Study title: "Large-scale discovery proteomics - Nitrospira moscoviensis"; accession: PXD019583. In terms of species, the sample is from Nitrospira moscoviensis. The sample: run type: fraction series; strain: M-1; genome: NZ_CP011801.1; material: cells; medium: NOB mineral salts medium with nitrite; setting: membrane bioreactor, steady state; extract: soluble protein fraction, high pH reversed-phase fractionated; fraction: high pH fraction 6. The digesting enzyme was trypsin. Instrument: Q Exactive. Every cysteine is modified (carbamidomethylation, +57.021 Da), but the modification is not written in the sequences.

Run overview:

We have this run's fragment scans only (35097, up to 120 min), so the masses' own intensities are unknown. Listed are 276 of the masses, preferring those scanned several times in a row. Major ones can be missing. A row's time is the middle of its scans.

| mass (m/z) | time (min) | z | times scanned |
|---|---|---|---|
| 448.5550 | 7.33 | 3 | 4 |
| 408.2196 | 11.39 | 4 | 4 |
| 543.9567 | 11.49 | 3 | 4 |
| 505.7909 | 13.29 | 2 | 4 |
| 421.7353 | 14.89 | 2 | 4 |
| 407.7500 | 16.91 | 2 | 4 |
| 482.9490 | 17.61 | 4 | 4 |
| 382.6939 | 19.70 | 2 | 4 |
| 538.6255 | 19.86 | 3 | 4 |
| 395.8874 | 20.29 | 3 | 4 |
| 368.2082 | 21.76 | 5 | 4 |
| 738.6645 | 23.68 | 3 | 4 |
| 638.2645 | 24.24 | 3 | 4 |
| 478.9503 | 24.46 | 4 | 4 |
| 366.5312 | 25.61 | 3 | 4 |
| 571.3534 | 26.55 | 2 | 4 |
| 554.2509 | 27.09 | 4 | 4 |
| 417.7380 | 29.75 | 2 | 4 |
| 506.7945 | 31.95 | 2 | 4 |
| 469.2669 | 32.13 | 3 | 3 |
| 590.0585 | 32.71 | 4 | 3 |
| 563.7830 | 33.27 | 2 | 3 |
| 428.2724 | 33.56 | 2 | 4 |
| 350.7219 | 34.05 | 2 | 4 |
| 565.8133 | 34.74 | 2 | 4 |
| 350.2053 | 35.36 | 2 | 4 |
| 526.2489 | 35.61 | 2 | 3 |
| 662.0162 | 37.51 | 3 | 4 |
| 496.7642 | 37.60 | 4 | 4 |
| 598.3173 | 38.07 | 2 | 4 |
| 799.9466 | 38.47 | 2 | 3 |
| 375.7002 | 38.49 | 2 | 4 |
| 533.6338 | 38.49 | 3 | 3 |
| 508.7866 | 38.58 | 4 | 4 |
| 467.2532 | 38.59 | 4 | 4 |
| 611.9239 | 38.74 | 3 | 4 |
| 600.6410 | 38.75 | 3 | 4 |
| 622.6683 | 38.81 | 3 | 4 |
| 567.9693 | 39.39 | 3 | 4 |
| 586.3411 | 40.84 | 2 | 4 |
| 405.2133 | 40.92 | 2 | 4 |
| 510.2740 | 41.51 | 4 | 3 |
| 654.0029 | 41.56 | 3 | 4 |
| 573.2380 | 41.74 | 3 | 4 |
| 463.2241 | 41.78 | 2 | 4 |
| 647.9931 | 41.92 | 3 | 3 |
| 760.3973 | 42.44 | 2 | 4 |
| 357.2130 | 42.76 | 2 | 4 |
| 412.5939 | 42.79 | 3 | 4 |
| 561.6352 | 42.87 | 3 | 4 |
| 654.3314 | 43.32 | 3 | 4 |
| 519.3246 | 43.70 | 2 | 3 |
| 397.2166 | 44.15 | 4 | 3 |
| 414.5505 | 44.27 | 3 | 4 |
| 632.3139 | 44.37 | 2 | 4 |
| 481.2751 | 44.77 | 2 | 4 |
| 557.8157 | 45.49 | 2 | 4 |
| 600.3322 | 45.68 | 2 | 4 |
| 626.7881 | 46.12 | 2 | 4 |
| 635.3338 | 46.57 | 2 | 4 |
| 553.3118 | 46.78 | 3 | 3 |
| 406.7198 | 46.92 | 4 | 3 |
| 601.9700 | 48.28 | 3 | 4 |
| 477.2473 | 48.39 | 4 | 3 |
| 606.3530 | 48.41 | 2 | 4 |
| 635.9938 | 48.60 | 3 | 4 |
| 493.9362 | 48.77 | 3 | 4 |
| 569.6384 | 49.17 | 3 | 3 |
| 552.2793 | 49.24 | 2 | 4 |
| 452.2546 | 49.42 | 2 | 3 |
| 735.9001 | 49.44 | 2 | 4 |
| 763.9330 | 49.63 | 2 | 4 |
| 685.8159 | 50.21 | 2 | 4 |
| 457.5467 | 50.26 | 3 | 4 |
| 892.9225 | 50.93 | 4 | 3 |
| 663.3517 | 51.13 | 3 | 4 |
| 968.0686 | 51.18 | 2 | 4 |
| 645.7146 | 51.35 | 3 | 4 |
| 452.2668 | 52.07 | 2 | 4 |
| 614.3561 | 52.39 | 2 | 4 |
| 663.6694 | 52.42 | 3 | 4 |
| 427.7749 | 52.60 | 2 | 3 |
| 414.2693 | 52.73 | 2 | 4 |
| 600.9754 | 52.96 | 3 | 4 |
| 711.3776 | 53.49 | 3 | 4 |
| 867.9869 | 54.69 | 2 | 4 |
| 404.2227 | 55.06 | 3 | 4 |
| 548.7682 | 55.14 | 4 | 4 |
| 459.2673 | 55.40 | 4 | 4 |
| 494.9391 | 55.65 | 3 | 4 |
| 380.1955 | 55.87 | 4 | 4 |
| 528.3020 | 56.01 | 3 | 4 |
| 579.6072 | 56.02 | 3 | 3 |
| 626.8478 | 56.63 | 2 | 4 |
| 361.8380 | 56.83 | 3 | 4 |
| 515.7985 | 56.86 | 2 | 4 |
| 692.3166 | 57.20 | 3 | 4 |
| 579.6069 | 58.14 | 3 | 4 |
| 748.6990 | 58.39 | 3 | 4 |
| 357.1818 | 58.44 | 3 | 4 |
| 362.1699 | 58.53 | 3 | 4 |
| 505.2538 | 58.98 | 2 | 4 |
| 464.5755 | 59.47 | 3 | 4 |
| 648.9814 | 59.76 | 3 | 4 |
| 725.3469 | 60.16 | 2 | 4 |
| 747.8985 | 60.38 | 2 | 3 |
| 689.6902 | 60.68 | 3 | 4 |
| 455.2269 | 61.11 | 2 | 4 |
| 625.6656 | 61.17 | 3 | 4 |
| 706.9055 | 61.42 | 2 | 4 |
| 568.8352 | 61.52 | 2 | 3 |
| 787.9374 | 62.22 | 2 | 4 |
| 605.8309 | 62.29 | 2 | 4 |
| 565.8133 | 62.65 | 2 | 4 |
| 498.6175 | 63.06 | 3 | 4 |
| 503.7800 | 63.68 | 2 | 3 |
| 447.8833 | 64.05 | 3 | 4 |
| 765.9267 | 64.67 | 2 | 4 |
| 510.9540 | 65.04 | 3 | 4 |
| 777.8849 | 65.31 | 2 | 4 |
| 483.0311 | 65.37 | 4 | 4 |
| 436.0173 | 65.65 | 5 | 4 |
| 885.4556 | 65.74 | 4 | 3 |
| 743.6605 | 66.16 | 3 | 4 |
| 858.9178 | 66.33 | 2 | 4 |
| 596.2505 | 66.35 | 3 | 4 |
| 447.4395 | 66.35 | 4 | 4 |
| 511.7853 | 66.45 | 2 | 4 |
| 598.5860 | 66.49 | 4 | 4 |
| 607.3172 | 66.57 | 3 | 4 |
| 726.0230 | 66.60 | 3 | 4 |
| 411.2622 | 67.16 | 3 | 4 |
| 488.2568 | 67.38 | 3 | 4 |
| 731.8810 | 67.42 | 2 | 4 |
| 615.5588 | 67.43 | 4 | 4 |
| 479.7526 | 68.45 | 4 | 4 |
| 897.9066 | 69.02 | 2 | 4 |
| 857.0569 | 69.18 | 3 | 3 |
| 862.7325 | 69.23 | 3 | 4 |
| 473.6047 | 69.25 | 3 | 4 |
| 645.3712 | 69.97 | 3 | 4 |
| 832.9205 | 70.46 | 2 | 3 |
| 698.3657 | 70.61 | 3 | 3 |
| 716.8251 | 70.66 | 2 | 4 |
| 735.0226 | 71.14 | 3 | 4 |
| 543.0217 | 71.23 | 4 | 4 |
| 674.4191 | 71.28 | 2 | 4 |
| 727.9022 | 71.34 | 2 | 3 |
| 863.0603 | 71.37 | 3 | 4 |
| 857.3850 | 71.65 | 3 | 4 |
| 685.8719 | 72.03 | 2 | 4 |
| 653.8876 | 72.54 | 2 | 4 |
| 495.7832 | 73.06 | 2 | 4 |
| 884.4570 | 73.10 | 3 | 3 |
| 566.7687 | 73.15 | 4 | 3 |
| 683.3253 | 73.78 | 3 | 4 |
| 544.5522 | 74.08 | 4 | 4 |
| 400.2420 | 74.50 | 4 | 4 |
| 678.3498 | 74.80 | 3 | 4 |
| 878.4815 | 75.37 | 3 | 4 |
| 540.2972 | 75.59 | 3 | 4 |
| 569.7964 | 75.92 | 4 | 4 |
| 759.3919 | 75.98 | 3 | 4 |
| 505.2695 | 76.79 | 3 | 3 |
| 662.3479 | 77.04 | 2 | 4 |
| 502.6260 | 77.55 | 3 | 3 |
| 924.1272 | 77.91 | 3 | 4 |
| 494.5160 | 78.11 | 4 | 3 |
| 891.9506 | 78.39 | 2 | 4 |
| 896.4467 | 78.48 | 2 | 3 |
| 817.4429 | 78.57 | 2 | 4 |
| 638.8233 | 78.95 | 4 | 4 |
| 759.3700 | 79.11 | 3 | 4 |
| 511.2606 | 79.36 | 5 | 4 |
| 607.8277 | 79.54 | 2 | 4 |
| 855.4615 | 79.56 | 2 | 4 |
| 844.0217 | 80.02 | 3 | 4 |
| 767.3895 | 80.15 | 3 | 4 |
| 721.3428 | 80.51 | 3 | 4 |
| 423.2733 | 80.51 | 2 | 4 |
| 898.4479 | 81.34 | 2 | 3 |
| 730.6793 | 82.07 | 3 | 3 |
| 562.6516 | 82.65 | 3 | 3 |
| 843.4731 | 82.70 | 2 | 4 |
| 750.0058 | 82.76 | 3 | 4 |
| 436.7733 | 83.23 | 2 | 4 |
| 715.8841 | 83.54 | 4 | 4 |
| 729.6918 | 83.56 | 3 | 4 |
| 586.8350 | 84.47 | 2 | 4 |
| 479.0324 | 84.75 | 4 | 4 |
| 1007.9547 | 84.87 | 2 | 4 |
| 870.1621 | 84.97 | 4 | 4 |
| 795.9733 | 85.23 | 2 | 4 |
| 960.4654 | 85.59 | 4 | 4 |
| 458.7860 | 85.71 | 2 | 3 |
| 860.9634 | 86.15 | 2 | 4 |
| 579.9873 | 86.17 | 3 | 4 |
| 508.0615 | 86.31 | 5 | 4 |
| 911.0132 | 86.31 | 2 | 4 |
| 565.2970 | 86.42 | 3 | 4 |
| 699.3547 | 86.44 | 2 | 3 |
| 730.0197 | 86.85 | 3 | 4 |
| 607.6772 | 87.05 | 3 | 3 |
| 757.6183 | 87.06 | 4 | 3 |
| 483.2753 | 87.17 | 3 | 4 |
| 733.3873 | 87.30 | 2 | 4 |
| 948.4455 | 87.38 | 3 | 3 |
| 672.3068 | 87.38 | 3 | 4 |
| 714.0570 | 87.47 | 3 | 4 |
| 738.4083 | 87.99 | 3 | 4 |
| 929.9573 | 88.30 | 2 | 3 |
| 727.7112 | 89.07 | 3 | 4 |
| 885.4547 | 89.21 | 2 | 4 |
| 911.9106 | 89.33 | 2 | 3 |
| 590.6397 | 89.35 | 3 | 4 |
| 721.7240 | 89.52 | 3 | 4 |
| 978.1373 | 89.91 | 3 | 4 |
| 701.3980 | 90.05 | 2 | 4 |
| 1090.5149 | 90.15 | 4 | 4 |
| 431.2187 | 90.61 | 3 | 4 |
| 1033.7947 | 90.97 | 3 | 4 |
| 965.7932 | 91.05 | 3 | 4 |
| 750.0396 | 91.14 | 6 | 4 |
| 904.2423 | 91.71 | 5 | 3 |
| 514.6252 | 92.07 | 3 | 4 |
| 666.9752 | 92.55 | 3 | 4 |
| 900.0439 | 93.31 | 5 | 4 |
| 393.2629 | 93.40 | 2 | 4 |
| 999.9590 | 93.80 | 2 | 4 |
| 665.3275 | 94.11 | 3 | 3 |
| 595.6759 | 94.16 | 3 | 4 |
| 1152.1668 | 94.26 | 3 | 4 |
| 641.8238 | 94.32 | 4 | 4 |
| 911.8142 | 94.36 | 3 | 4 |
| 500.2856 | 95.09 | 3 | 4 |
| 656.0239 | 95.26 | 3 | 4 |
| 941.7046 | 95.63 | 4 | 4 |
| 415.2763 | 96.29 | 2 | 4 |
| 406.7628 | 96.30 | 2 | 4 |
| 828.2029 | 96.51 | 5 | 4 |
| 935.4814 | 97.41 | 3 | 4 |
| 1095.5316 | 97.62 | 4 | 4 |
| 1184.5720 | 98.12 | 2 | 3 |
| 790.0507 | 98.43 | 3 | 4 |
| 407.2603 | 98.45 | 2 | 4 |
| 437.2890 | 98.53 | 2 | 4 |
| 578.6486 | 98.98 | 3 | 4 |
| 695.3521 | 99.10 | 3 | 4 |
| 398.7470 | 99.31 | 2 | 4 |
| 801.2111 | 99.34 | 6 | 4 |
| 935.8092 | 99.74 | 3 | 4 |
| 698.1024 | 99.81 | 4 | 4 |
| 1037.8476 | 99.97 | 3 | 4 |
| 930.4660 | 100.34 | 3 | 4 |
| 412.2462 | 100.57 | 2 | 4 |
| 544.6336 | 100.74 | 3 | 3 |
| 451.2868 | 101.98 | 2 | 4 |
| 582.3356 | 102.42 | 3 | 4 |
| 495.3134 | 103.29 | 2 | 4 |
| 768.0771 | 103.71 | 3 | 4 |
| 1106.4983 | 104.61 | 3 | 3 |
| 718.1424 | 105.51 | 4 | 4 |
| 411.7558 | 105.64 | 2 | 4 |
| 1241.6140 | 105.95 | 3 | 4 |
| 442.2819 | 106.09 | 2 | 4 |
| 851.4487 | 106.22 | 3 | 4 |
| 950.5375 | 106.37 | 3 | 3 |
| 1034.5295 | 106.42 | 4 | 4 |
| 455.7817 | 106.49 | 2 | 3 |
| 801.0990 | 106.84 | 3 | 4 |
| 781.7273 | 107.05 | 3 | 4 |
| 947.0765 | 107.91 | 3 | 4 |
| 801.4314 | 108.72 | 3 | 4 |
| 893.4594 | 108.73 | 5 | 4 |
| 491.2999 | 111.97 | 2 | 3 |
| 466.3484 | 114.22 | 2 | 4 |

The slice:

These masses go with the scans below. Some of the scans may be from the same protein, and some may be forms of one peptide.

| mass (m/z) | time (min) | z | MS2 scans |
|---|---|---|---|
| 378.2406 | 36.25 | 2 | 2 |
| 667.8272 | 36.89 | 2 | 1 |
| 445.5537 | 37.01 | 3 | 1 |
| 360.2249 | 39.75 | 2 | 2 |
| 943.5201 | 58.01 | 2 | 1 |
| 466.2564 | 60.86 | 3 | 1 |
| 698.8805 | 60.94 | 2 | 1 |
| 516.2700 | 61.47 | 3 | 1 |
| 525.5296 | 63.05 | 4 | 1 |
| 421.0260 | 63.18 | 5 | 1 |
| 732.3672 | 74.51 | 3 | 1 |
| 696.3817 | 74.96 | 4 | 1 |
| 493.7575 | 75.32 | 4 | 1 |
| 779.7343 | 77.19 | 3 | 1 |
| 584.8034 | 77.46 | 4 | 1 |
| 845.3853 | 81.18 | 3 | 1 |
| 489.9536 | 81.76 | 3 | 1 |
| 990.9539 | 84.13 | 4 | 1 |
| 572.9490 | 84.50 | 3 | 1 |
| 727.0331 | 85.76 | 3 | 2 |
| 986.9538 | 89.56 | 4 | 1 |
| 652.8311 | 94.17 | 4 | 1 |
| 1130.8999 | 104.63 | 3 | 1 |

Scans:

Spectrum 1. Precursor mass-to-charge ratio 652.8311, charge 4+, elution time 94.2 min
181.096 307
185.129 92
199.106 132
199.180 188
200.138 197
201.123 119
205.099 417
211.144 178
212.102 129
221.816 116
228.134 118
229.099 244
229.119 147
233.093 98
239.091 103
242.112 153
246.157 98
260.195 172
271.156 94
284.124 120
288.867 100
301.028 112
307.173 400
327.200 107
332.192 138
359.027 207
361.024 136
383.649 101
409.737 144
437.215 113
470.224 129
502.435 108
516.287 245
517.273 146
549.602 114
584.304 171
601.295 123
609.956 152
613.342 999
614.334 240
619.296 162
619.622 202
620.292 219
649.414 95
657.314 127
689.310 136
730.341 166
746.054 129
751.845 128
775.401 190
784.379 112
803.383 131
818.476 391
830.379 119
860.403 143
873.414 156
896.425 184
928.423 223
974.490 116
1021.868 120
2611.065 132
Possible peptides:
* EHHDGLIALSGCLSGEIPYLIGQK selected as M+1 - 60%
Source protein: DNA polymerase III subunit alpha (dnaE, A0A0K2GC83), if the peptide is right
Assigned peaks: 332.192 y3+ +GQK, 818.476 y7+, 409.737 y7++, 689.310 b6+, 873.414 b8+ +IA, 437.215 b8++, 784.379 b7-H2O+

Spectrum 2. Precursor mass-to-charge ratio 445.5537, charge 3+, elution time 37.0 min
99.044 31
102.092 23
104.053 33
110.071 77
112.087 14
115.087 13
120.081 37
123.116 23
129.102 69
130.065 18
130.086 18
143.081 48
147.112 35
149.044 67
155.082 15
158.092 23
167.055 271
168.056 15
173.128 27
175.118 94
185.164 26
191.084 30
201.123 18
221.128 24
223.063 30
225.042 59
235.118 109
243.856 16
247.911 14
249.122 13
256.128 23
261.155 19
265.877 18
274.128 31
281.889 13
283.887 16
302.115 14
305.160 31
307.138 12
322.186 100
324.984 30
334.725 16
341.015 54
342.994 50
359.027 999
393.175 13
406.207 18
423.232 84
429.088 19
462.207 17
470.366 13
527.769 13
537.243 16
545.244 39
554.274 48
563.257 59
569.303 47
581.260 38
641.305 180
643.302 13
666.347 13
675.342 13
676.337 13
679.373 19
Possible peptides:
* HPGTSTISMTFR - 99%
Source protein: DNA polymerase III subunit alpha (dnaE, A0A0K2GC83)
Assigned peaks: 175.118 y1+ +R, 322.186 y2+ +F, 423.232 y3+ +T, 554.274 y4+ +M, 641.305 y5+ +S, 235.118 b2+ +HP, 581.260 b6+, 158.092 y1-NH3+, 305.160 y2-NH3+, 406.207 y3-NH3+, 537.243 y4-NH3+, 274.128 b3-H2O+, 462.207 b5-H2O+, 563.257 b6-H2O+, 676.337 b7-H2O+, 256.128 int(PGT), 104.053 imm M, 110.071 imm H, 112.087 imm R-NH3, 120.081 imm F

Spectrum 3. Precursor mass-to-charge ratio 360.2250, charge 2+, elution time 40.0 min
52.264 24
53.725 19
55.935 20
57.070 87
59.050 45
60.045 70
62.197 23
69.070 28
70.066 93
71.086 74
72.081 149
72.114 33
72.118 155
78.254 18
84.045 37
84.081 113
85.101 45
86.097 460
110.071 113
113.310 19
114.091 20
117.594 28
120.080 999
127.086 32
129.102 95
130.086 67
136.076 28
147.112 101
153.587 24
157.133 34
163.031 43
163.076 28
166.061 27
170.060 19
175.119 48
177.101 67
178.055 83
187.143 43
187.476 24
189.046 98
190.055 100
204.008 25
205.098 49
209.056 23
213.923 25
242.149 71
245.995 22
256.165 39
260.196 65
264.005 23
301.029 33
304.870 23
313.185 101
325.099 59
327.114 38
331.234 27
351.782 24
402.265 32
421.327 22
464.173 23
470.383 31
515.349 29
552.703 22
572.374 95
Possible peptides:
* FGLAAIK - 99%
Source protein: DNA polymerase III subunit alpha (dnaE, A0A0K2GC83)
Assigned peaks: 147.112 y1+ +K, 260.196 y2+ +I, 331.234 y3+ +A, 402.265 y4+ +A, 515.349 y5+ +L, 572.374 y6+ +G, 205.098 b2+ +FG, 129.102 y1-H2O+, 130.086 y1-NH3+, 177.101 a2+, 242.149 int(GLA), 256.165 int(LAA), 313.185 int(GLAA), 84.081 imm K-NH3, 86.097 imm L/I, 120.080 imm F

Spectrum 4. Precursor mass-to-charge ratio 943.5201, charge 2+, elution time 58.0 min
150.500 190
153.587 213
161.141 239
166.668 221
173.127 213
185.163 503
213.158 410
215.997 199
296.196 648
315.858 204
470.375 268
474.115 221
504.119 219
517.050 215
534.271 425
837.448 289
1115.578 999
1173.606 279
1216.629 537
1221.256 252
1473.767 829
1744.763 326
Possible peptides:
* VITVGTVTPLKQDMEVR - 90%
Source protein: Putative Acriflavine resistance protein acrA (NITMOv2_0595, A0A0K2G7T2)
Assigned peaks: 534.271 y4+, 1115.578 y9+, 1216.629 y10+ +T, 1473.767 y13+ +GTV, 837.448 y15++ +TV, 213.158 b2+ +VI, 296.196 b3-H2O+, 185.163 a2+

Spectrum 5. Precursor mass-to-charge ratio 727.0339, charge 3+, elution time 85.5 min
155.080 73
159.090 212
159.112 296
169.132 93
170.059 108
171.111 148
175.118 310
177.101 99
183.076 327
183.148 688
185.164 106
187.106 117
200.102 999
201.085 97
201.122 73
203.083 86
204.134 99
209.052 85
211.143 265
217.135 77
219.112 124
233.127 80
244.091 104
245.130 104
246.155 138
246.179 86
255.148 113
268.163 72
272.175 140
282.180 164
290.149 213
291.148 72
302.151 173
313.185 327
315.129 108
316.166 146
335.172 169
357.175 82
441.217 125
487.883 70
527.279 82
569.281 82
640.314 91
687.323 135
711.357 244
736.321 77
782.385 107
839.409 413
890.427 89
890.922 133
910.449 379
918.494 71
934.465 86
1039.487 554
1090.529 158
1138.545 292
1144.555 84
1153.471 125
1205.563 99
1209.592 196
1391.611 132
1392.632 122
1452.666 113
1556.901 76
Possible peptides:
* AQLMAVLDQAVEAGAAAQHER - 99%
Source protein: DNA polymerase III subunit alpha (dnaE, A0A0K2GC83)
Assigned peaks: 175.118 y1+ +R, 441.217 y3+ +HE, 569.281 y4+ +Q, 640.314 y5+ +A, 711.357 y6+ +A, 782.385 y7+ +A, 839.409 y8+ +G, 910.449 y9+ +A, 1039.487 y10+ +E, 1138.545 y11+ +V, 1209.592 y12+ +A, 1452.666 y14+ +DQ, 200.102 b2+ +AQ, 313.185 b3+ +L, 183.076 b2-NH3+, 171.111 int(AV), 201.085 int(EA), 203.083 int(MA), 217.135 int(LM-CO), 244.091 int(DQ), 245.130 int(LM), 302.151 int(MAV), 315.129 int(DQA), 316.166 int(LMA), 357.175 int(LDQ)

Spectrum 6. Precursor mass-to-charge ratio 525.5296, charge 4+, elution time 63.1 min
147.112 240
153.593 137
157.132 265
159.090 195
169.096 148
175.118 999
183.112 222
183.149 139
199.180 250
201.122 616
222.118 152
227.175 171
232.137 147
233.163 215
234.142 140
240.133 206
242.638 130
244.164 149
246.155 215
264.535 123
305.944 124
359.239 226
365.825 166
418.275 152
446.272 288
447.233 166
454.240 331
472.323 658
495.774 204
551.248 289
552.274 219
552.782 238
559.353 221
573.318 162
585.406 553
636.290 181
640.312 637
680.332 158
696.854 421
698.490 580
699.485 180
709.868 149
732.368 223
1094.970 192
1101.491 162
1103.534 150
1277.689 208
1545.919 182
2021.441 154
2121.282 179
Possible peptides:
* KDSGLAHNDYYHLILLAR - 90%
Source protein: DNA polymerase III subunit alpha (dnaE, A0A0K2GC83)
Assigned peaks: 175.118 y1+ +R, 246.155 y2+ +A, 359.239 y3+ +L, 472.323 y4+ +L, 585.406 y5+ +I, 698.490 y6+ +L, 418.275 y7++ +H, 1101.491 b10+, 551.248 b10++

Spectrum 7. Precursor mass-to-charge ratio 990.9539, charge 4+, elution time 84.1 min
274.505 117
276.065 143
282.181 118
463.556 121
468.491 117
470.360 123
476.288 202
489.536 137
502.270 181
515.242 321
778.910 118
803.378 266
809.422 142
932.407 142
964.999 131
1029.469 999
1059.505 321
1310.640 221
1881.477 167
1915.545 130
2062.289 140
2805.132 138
Possible peptides:
* DCGQTSIFGDAM[+15.9949]AGHETPAHAATPPLPAIPEWDQAQR selected as M+1 - 55%
Source protein: DNA polymerase III subunit alpha (dnaE, A0A0K2GC83), if the peptide is right
Assigned peaks: 502.270 y4+, 803.378 y6+ +WD, 932.407 y7+ +E, 1029.469 y8+ +P, 515.242 y8++, 1310.640 y11+ +PAI, 809.422 y14++ +PPL, 276.065 b2+ +DC, 282.181 int(LPA), 476.288 int(PPLPA)

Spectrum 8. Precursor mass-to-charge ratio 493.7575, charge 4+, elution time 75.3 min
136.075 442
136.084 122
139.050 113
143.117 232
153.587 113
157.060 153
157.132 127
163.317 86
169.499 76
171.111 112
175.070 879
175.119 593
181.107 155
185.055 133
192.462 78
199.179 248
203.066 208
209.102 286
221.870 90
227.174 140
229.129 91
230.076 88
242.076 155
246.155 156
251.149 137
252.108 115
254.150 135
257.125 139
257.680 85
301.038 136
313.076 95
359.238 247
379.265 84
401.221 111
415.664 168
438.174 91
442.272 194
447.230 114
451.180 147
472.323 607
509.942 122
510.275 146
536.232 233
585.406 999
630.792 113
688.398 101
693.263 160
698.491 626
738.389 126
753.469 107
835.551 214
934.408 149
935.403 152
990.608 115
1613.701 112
Possible peptides:
* DSGLAHNDYYHLILLAR selected as M+1 - 98%
Source protein: DNA polymerase III subunit alpha (dnaE, A0A0K2GC83)
Assigned peaks: 175.119 y1+ +R, 246.155 y2+ +A, 359.238 y3+ +L, 472.323 y4+ +L, 585.406 y5+ +I, 698.491 y6+ +L, 835.551 y7+ +H, 509.942 y12+++, 203.066 b2+ +DS, 229.129 y2-NH3+, 185.055 b2-H2O+, 242.076 b3-H2O+, 175.070 a2+, 143.117 int(GL-CO), 171.111 int(GL), 181.107 int(AH-CO), 199.179 int(LI-CO), 209.102 int(AH), 227.174 int(LI), 230.076 int(ND), 251.149 int(HL), 252.108 int(HN), 438.174 int(AHND), 136.075 imm Y, 510.275 y12+++ M+1

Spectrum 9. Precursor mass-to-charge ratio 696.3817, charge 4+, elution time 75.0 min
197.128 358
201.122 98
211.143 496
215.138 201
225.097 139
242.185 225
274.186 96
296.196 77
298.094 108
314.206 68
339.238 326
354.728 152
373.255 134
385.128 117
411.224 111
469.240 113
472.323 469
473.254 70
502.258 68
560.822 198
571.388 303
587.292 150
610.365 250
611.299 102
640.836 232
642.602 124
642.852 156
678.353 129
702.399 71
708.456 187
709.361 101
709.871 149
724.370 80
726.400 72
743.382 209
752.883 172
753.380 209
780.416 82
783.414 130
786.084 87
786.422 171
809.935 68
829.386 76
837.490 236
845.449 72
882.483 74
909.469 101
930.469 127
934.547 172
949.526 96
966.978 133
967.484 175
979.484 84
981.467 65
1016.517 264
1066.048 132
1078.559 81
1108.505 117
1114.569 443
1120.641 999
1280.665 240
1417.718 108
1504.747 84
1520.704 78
Possible peptides:
* RDPFAPVVQELQPGKADPNLPPLQR - 90%
Source protein: Putative Type IV pilus assembly protein PilP (NITMOv2_1245, A0A0K2G9P4)
Assigned peaks: 610.365 y5+, 837.490 y7+ +NL, 934.547 y8+ +P, 587.292 b5+, 783.414 b7+ +PV, 882.483 b8+ +V, 1078.559 b20-NH3++
Likely co-fragmented peptide: TIPLKPVVDEALSHCPSVEHVVVVR [z=4] - 215.138 b2+, 274.186 y2+, 373.255 y3+, 472.323 y4+, 571.388 y5+, 1120.641 y10+

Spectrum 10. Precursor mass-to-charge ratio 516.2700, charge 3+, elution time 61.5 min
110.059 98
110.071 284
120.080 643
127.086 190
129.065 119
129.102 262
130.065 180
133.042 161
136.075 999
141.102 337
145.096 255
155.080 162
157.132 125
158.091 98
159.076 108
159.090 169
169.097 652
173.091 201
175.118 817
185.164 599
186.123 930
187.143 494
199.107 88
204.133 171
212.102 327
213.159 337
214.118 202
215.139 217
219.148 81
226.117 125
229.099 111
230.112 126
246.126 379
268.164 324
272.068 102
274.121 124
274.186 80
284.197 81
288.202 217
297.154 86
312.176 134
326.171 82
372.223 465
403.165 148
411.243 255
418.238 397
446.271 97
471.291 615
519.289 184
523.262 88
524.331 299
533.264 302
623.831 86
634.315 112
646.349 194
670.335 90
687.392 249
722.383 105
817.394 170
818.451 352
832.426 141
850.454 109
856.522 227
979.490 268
Possible peptides: no peptide assigned
A peptide near this m/z would explain some peaks: CLECMYYLVHR [z=3] - 175.118 y1+, 274.121 b2+, 312.176 y2+, 403.165 b3+, 411.243 y3+, 524.331 y4+, 687.392 y5+, 850.454 y6+

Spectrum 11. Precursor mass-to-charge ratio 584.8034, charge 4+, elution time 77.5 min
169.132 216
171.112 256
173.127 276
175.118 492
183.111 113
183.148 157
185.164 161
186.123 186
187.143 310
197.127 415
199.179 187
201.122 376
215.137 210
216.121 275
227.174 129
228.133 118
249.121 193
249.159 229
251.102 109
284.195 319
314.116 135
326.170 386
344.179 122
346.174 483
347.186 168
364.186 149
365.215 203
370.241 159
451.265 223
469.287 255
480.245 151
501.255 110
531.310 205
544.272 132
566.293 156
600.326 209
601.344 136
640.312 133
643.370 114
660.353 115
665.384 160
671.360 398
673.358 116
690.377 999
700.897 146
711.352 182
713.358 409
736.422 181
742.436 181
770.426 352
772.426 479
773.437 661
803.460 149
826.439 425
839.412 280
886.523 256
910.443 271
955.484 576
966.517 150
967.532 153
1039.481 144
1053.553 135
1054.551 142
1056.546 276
Possible peptides:
* RAQLMAVLDQAVEAGAAAQHER selected as M+1 - 98%
Source protein: DNA polymerase III subunit alpha (dnaE, A0A0K2GC83)
Assigned peaks: 175.118 y1+ +R, 640.312 y5+, 711.352 y6+ +A, 839.412 y8+ +GA, 910.443 y9+ +A, 1039.481 y10+ +E, 469.287 b4+, 600.326 b5+ +M, 671.360 b6+ +A, 770.426 b7+ +V, 643.370 a6+, 742.436 a7+

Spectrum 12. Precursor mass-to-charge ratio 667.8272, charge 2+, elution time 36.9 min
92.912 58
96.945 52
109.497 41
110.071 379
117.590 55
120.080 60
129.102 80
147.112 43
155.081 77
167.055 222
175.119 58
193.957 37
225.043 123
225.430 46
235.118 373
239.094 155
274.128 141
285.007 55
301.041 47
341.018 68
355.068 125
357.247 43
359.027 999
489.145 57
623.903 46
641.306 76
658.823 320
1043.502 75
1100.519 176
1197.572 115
Same neutral mass as scan 2, in a different charge state and at about the same time. Shared peaks include scan 2's b2+, y1+ and y5+.
Possible peptides:
* HPGTSTISMTFR - 90%
Source protein: DNA polymerase III subunit alpha (dnaE, A0A0K2GC83)
Assigned peaks: 175.119 y1+ +R, 641.306 y5+, 1043.502 y9+, 1100.519 y10+ +G, 1197.572 y11+ +P, 235.118 b2+ +HP, 274.128 b3-H2O+, 658.823 parent-H2O++, 155.081 int(PG), 110.071 imm H, 120.080 imm F

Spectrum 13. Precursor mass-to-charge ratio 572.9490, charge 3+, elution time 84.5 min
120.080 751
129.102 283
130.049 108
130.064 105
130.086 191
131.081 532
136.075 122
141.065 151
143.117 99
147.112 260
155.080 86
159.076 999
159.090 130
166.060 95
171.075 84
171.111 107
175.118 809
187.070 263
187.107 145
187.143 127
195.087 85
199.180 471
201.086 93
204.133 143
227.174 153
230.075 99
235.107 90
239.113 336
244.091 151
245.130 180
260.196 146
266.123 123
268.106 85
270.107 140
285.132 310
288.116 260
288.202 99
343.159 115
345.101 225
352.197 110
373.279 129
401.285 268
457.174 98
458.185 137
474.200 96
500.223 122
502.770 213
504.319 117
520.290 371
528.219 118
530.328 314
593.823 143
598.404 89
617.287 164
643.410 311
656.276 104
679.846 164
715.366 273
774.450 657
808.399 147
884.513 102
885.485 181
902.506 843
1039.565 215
Possible peptides:
* TGEAGDFHQMLELLR - 99%
Source protein: Response regulator, LuxR family (NITMOv2_3972, A0A0K2GHE4)
Assigned peaks: 175.118 y1+ +R, 288.202 y2+ +L, 401.285 y3+ +L, 530.328 y4+ +E, 643.410 y5+ +L, 774.450 y6+ +M, 902.506 y7+ +Q, 1039.565 y8+ +H, 520.290 y8++, 593.823 y9++ +F, 679.846 y11++ +GD, 715.366 y12++ +A, 808.399 y14++ +GE, 159.076 b2+ +TG, 288.116 b3+ +E, 885.485 y7-NH3+, 141.065 b2-H2O+, 270.107 b3-H2O+, 131.081 a2+, 187.070 int(GE), 199.180 int(LL-CO), 201.086 int(EA), 227.174 int(LL), 244.091 int(AGD), 245.130 int(ML), 266.123 int(HQ), 285.132 int(FH), 528.219 int(DFHQ), 120.080 imm F

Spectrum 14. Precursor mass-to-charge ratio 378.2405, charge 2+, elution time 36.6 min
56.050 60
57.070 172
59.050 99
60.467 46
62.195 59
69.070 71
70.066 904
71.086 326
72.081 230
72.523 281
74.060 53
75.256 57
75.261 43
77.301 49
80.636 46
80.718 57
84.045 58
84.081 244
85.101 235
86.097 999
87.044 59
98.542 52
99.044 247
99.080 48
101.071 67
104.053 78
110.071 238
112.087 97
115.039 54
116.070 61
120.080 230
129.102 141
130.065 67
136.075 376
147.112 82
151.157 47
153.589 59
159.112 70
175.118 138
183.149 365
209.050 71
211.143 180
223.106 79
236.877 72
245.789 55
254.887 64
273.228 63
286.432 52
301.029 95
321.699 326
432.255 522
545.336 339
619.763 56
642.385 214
Possible peptides:
* IPLSLGR - 85%
Source protein: Uncharacterized protein (NITMOv2_1731, A0A0K2GB05)
Assigned peaks: 175.118 y1+ +R, 432.255 y4+ +SLG, 545.336 y5+ +L, 642.385 y6+ +P, 321.699 y6++, 211.143 b2+ +IP, 183.149 a2+, 70.066 imm P, 86.097 imm L/I, 112.087 imm R-NH3

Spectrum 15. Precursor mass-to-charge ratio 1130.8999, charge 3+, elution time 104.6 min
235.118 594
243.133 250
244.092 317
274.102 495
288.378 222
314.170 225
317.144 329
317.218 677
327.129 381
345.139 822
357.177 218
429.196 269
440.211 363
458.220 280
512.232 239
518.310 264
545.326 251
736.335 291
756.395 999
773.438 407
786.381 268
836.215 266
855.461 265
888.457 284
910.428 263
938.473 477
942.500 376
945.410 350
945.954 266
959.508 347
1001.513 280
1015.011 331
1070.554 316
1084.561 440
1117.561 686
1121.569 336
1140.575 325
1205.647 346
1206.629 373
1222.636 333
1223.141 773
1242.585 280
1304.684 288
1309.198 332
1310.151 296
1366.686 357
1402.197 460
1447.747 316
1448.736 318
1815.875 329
Possible peptides:
* TDGALEADTAPLPHLAVSASEHFVADVEEVLGK selected as M+2 - 90%
Source protein: DNA polymerase III subunit alpha (dnaE, A0A0K2GC83)
Assigned peaks: 317.218 y3+ +LGK, 545.326 y5+ +EV, 773.438 y7+ +VE, 888.457 y8+ +D, 959.508 y9+ +A, 1205.647 y11+ +FV, 1117.561 y21++, 1222.636 y23++ +PL, 274.102 b3+ +TDG, 345.139 b4+ +A, 458.220 b5+ +L, 945.410 b10+, 327.129 b4-H2O+, 440.211 b5-H2O+, 1015.011 b21-H2O++, 317.144 a4+, 244.092 int(DGA), 314.170 int(ALE), 357.177 int(DGAL), 429.196 int(LEAD), 1223.141 y23++ M+1

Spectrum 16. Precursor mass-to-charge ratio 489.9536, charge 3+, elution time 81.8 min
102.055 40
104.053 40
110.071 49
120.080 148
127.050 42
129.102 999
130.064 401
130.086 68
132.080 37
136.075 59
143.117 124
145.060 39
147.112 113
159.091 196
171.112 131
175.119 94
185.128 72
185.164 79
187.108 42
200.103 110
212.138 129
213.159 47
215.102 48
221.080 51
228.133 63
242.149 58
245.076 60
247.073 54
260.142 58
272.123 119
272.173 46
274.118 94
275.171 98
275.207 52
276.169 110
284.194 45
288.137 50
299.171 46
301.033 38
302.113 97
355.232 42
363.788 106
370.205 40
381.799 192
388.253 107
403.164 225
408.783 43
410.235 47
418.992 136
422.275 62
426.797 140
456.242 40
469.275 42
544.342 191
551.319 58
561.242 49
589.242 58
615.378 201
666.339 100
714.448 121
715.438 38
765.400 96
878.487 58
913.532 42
Possible peptides:
* GDVLAVAQVAGVLGAK - 99%
Source protein: Cyclic pyranopterin monophosphate synthase (moaC, A0A0K2GAF4)
Assigned peaks: 147.112 y1+ +K, 275.171 y3+ +GA, 388.253 y4+ +L, 544.342 y6+ +GV, 615.378 y7+ +A, 714.448 y8+ +V, 913.532 y10+ +AQ, 272.123 b3+ +GDV, 456.242 b5+ +LA, 129.102 y1-H2O+, 130.086 y1-NH3+, 145.060 a2+

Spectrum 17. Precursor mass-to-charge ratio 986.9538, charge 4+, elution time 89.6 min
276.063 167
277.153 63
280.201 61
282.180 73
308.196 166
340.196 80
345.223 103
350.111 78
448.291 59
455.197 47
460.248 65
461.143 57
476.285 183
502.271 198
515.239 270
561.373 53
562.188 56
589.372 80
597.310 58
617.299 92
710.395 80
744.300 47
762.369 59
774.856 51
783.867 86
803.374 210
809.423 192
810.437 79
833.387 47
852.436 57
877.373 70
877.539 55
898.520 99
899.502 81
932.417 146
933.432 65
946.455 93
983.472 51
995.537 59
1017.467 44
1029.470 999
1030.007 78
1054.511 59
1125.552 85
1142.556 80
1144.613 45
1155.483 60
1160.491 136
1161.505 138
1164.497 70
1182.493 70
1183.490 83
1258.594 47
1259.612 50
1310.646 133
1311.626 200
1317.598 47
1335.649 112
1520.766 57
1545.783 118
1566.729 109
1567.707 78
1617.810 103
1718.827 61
Possible peptides:
* DCGQTSIFGDAMAGHETPAHAATPPLPAIPEWDQAQR selected as M+1 - 90%
Source protein: DNA polymerase III subunit alpha (dnaE, A0A0K2GC83)
Assigned peaks: 502.271 y4+, 617.299 y5+ +D, 803.374 y6+ +W, 932.417 y7+ +E, 1029.470 y8+ +P, 515.239 y8++, 1142.556 y9+ +I, 1310.646 y11+ +PA, 1520.766 y13+ +PL, 809.423 y14++ +P, 276.063 b2+ +DC, 461.143 b4+ +GQ, 562.188 b5+ +T, 1317.598 b26++, 744.300 b7-H2O+, 1155.483 b23-NH3++, 282.180 int(LPA), 308.196 int(PPL), 476.285 int(PPLPA), 589.372 int(PPLPAI)

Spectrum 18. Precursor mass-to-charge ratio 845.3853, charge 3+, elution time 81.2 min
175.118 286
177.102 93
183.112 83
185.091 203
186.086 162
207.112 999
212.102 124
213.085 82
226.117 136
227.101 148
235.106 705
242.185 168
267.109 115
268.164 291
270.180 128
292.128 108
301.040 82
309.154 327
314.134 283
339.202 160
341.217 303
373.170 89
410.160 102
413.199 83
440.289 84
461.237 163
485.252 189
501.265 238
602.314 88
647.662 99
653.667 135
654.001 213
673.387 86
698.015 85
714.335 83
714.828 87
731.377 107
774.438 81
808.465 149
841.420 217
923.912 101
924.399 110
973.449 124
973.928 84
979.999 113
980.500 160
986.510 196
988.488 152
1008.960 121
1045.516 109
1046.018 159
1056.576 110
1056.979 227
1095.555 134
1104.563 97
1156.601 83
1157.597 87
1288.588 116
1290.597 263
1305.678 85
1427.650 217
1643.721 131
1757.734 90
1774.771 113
Possible peptides:
* AYGQPAVAMTDHGNMFGAVEFYR selected as M+2 - 99%
Source protein: DNA polymerase III subunit alpha (dnaE, A0A0K2GC83)
Assigned peaks: 175.118 y1+ +R, 485.252 y3+ +FY, 841.420 y7+, 988.488 y8+ +F, 1290.597 y11+ +GNM, 1427.650 y12+ +H, 714.335 y12++, 1643.721 y14+ +TD, 1774.771 y15+ +M, 1056.979 y19++, 235.106 b2+ +AY, 292.128 b3+ +G, 1757.734 y15-NH3+, 973.449 b10-NH3+, 207.112 a2+, 268.164 int(PAV), 339.202 int(PAVA)

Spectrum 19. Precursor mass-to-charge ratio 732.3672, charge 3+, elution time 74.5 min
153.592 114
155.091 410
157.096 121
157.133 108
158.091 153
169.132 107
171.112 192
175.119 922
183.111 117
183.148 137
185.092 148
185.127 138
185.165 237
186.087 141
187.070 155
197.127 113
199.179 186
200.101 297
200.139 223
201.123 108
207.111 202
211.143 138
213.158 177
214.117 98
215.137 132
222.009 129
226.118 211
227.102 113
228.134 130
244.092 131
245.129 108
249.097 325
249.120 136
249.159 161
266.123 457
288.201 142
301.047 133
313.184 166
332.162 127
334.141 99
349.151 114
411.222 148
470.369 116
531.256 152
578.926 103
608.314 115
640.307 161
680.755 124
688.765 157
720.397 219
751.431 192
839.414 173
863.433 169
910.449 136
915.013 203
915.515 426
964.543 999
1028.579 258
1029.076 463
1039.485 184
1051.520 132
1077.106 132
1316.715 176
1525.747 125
Relative to scan 5, the neutral mass is about 16.00 Da heavier. The peaks in common include that scan's b2+, b3+, y1+, y5+, y8+, y9+ and y10+.
Possible peptides:
* AQLM[+15.9949]AVLDQAVEAGAAAQHER - 90%
Source protein: DNA polymerase III subunit alpha (dnaE, A0A0K2GC83)
Assigned peaks: 175.119 y1+ +R, 640.307 y5+, 839.414 y8+ +GAA, 910.449 y9+ +A, 1039.485 y10+ +E, 200.101 b2+ +AQ, 313.184 b3+ +L, 531.256 b5+ +M[+15.9949]A, 158.091 y1-NH3+

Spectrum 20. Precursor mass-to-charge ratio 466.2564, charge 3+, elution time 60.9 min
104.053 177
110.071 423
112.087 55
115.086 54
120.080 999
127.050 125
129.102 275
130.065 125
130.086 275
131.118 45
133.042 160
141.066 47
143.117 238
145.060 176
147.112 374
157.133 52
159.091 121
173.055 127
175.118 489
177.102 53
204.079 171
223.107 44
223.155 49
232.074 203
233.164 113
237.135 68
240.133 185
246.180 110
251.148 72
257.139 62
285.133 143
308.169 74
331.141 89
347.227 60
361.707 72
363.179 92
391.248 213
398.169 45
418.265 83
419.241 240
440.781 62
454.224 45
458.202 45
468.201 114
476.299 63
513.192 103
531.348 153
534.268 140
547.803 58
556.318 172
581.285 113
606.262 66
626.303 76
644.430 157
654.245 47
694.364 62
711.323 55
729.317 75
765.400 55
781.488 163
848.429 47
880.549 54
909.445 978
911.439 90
Possible peptides:
* DGLCAVHILATVK - 99%
Source protein: Cyclic pyranopterin monophosphate synthase (moaC, A0A0K2GAF4)
Assigned peaks: 147.112 y1+ +K, 246.180 y2+ +V, 347.227 y3+ +T, 418.265 y4+ +A, 531.348 y5+ +L, 644.430 y6+ +I, 781.488 y7+ +H, 391.248 y7++, 880.549 y8+ +V, 440.781 y8++, 476.299 y9++ +A, 556.318 y10++ +C, 173.055 b2+ +DG, 129.102 y1-H2O+, 130.086 y1-NH3+, 547.803 y10-NH3++, 145.060 a2+, 308.169 int(AVH), 331.141 int(GLC), 468.201 int(CAVH), 110.071 imm H, 133.042 imm C(cam)

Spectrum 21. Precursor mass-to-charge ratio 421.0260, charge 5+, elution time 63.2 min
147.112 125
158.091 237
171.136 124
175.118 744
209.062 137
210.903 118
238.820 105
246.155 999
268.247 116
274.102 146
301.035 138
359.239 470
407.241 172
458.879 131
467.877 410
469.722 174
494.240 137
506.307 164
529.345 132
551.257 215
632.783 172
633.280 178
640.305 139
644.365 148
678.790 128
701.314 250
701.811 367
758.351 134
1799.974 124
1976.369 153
Possible peptides:
* KDSGLAHNDYYHLILLAR selected as M+2 - 90%
Source protein: DNA polymerase III subunit alpha (dnaE, A0A0K2GC83)
Assigned peaks: 175.118 y1+ +R, 246.155 y2+ +A, 359.239 y3+ +L, 469.722 b9++, 551.257 b10++ +Y, 632.783 b11++ +Y, 701.314 b12++ +H, 467.877 b12+++, 158.091 y1-NH3+, 633.280 b11++ M+1, 701.811 b12++ M+1

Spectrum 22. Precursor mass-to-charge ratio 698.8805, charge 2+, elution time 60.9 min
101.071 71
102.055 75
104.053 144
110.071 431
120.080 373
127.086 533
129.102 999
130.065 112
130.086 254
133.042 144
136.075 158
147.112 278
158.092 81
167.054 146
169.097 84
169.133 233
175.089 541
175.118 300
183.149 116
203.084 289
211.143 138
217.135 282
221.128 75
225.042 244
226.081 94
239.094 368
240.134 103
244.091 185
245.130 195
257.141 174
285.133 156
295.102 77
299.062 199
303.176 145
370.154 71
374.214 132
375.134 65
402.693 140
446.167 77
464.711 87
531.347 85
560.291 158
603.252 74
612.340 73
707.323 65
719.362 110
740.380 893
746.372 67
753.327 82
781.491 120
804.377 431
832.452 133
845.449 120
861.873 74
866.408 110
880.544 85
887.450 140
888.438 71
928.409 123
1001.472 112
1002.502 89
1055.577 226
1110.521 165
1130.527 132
The same neutral mass as scan 20, at another charge and at about the same time. The peaks in common include scan 20's y1+, y5+, y7+ and y8+.
Possible peptides:
* DGLCAVHILATVK - 90%
Source protein: Cyclic pyranopterin monophosphate synthase (moaC, A0A0K2GAF4)
Assigned peaks: 147.112 y1+ +K, 531.347 y5+, 781.491 y7+ +HI, 880.544 y8+ +V, 446.167 b4+, 753.327 b7+ +AVH, 866.408 b8+ +I, 129.102 y1-H2O+, 130.086 y1-NH3+, 110.071 imm H, 133.042 imm C(cam)
Likely co-fragmented peptide: AMENFPM[+15.9949]WAGAR [z=2] - 175.118 y1+, 203.084 b2+, 303.176 y3+, 374.214 y4+, 560.291 y5+, 707.323 y6+, 804.377 y7+

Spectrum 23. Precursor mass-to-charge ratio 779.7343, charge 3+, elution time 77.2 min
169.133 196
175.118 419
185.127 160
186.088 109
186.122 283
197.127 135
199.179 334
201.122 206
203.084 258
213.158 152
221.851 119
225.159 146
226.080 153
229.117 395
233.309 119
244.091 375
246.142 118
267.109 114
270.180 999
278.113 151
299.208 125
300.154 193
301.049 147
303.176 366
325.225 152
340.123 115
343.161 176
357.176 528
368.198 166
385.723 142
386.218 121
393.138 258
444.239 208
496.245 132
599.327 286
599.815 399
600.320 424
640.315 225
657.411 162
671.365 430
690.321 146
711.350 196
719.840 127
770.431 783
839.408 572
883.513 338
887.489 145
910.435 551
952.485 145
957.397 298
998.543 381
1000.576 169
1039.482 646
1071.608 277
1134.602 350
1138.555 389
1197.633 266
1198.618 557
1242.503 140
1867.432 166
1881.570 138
Possible peptides:
* RAQLMAVLDQAVEAGAAAQHER selected as M+2 - 98%
Source protein: DNA polymerase III subunit alpha (dnaE, A0A0K2GC83)
Assigned peaks: 175.118 y1+ +R, 640.315 y5+, 711.350 y6+ +A, 839.408 y8+ +GA, 910.435 y9+ +A, 1039.482 y10+ +E, 1138.555 y11+ +V, 600.320 b5+, 671.365 b6+ +A, 770.431 b7+ +V, 385.723 b7++, 883.513 b8+ +L, 998.543 b9+ +D, 1197.633 b11+ +QA, 599.327 b11++, 300.154 int(AVE), 357.176 int(LDQ)

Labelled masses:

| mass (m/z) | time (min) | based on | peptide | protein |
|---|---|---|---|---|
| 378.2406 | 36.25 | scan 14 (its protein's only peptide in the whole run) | IPLSLGR | Uncharacterized protein (A0A0K2GB05) (rests on one peptide) |
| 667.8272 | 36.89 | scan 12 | HPGTSTISMTFR | dnaE |
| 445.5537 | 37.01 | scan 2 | HPGTSTISMTFR | dnaE |
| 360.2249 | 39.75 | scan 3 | FGLAAIK | dnaE |
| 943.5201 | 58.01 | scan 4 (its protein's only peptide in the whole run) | VITVGTVTPLKQDMEVR | Putative Acriflavine resistance protein acrA (A0A0K2G7T2) (rests on one peptide) |
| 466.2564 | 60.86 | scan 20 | DGLCAVHILATVK | moaC |
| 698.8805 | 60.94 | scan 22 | DGLCAVHILATVK | moaC |
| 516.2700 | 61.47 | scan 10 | unknown | - |
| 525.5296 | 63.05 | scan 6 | KDSGLAHNDYYHLILLAR | dnaE |
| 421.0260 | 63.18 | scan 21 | KDSGLAHNDYYHLILLAR selected as M+2 | dnaE |
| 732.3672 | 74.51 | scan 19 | AQLM[+15.9949]AVLDQAVEAGAAAQHER | dnaE |
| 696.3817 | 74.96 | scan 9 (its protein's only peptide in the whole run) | RDPFAPVVQELQPGKADPNLPPLQR | Putative Type IV pilus assembly protein PilP (A0A0K2G9P4) (rests on one peptide) |
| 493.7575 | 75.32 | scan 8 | DSGLAHNDYYHLILLAR selected as M+1 | dnaE |
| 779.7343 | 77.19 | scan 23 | RAQLMAVLDQAVEAGAAAQHER selected as M+2 | dnaE |
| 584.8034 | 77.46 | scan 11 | RAQLMAVLDQAVEAGAAAQHER selected as M+1 | dnaE |
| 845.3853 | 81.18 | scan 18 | AYGQPAVAMTDHGNMFGAVEFYR selected as M+2 | dnaE |
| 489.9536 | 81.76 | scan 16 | GDVLAVAQVAGVLGAK | moaC |
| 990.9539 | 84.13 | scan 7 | DCGQTSIFGDAM[+15.9949]AGHETPAHAATPPLPAIPEWDQAQR selected as M+1 (uncertain) | dnaE, if the peptide is right |
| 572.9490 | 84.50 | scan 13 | TGEAGDFHQMLELLR | Response regulator, LuxR family (A0A0K2GHE4) |
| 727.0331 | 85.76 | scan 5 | AQLMAVLDQAVEAGAAAQHER | dnaE |
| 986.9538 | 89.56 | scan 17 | DCGQTSIFGDAMAGHETPAHAATPPLPAIPEWDQAQR selected as M+1 | dnaE |
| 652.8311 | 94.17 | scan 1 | EHHDGLIALSGCLSGEIPYLIGQK selected as M+1 (uncertain) | dnaE, if the peptide is right |
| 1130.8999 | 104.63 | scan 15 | TDGALEADTAPLPHLAVSASEHFVADVEEVLGK selected as M+2 | dnaE |

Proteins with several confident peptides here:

- Scans 2, 3, 5, 6, 8, 11, 12, 15, 17, 18, 19, 21 and 23: 9 peptides of DNA polymerase III subunit alpha (dnaE, A0A0K2GC83). These scans cover residues 32-54, 80-97, 826-832, 888-946 and 1102-1146 of its 1153 residues. Scans 1 and 7 may belong here too.
- Scans 16, 20 and 22: 2 peptides of Cyclic pyranopterin monophosphate synthase (moaC, A0A0K2GAF4). These scans cover residues 52-67 and 97-109 of its 170 residues.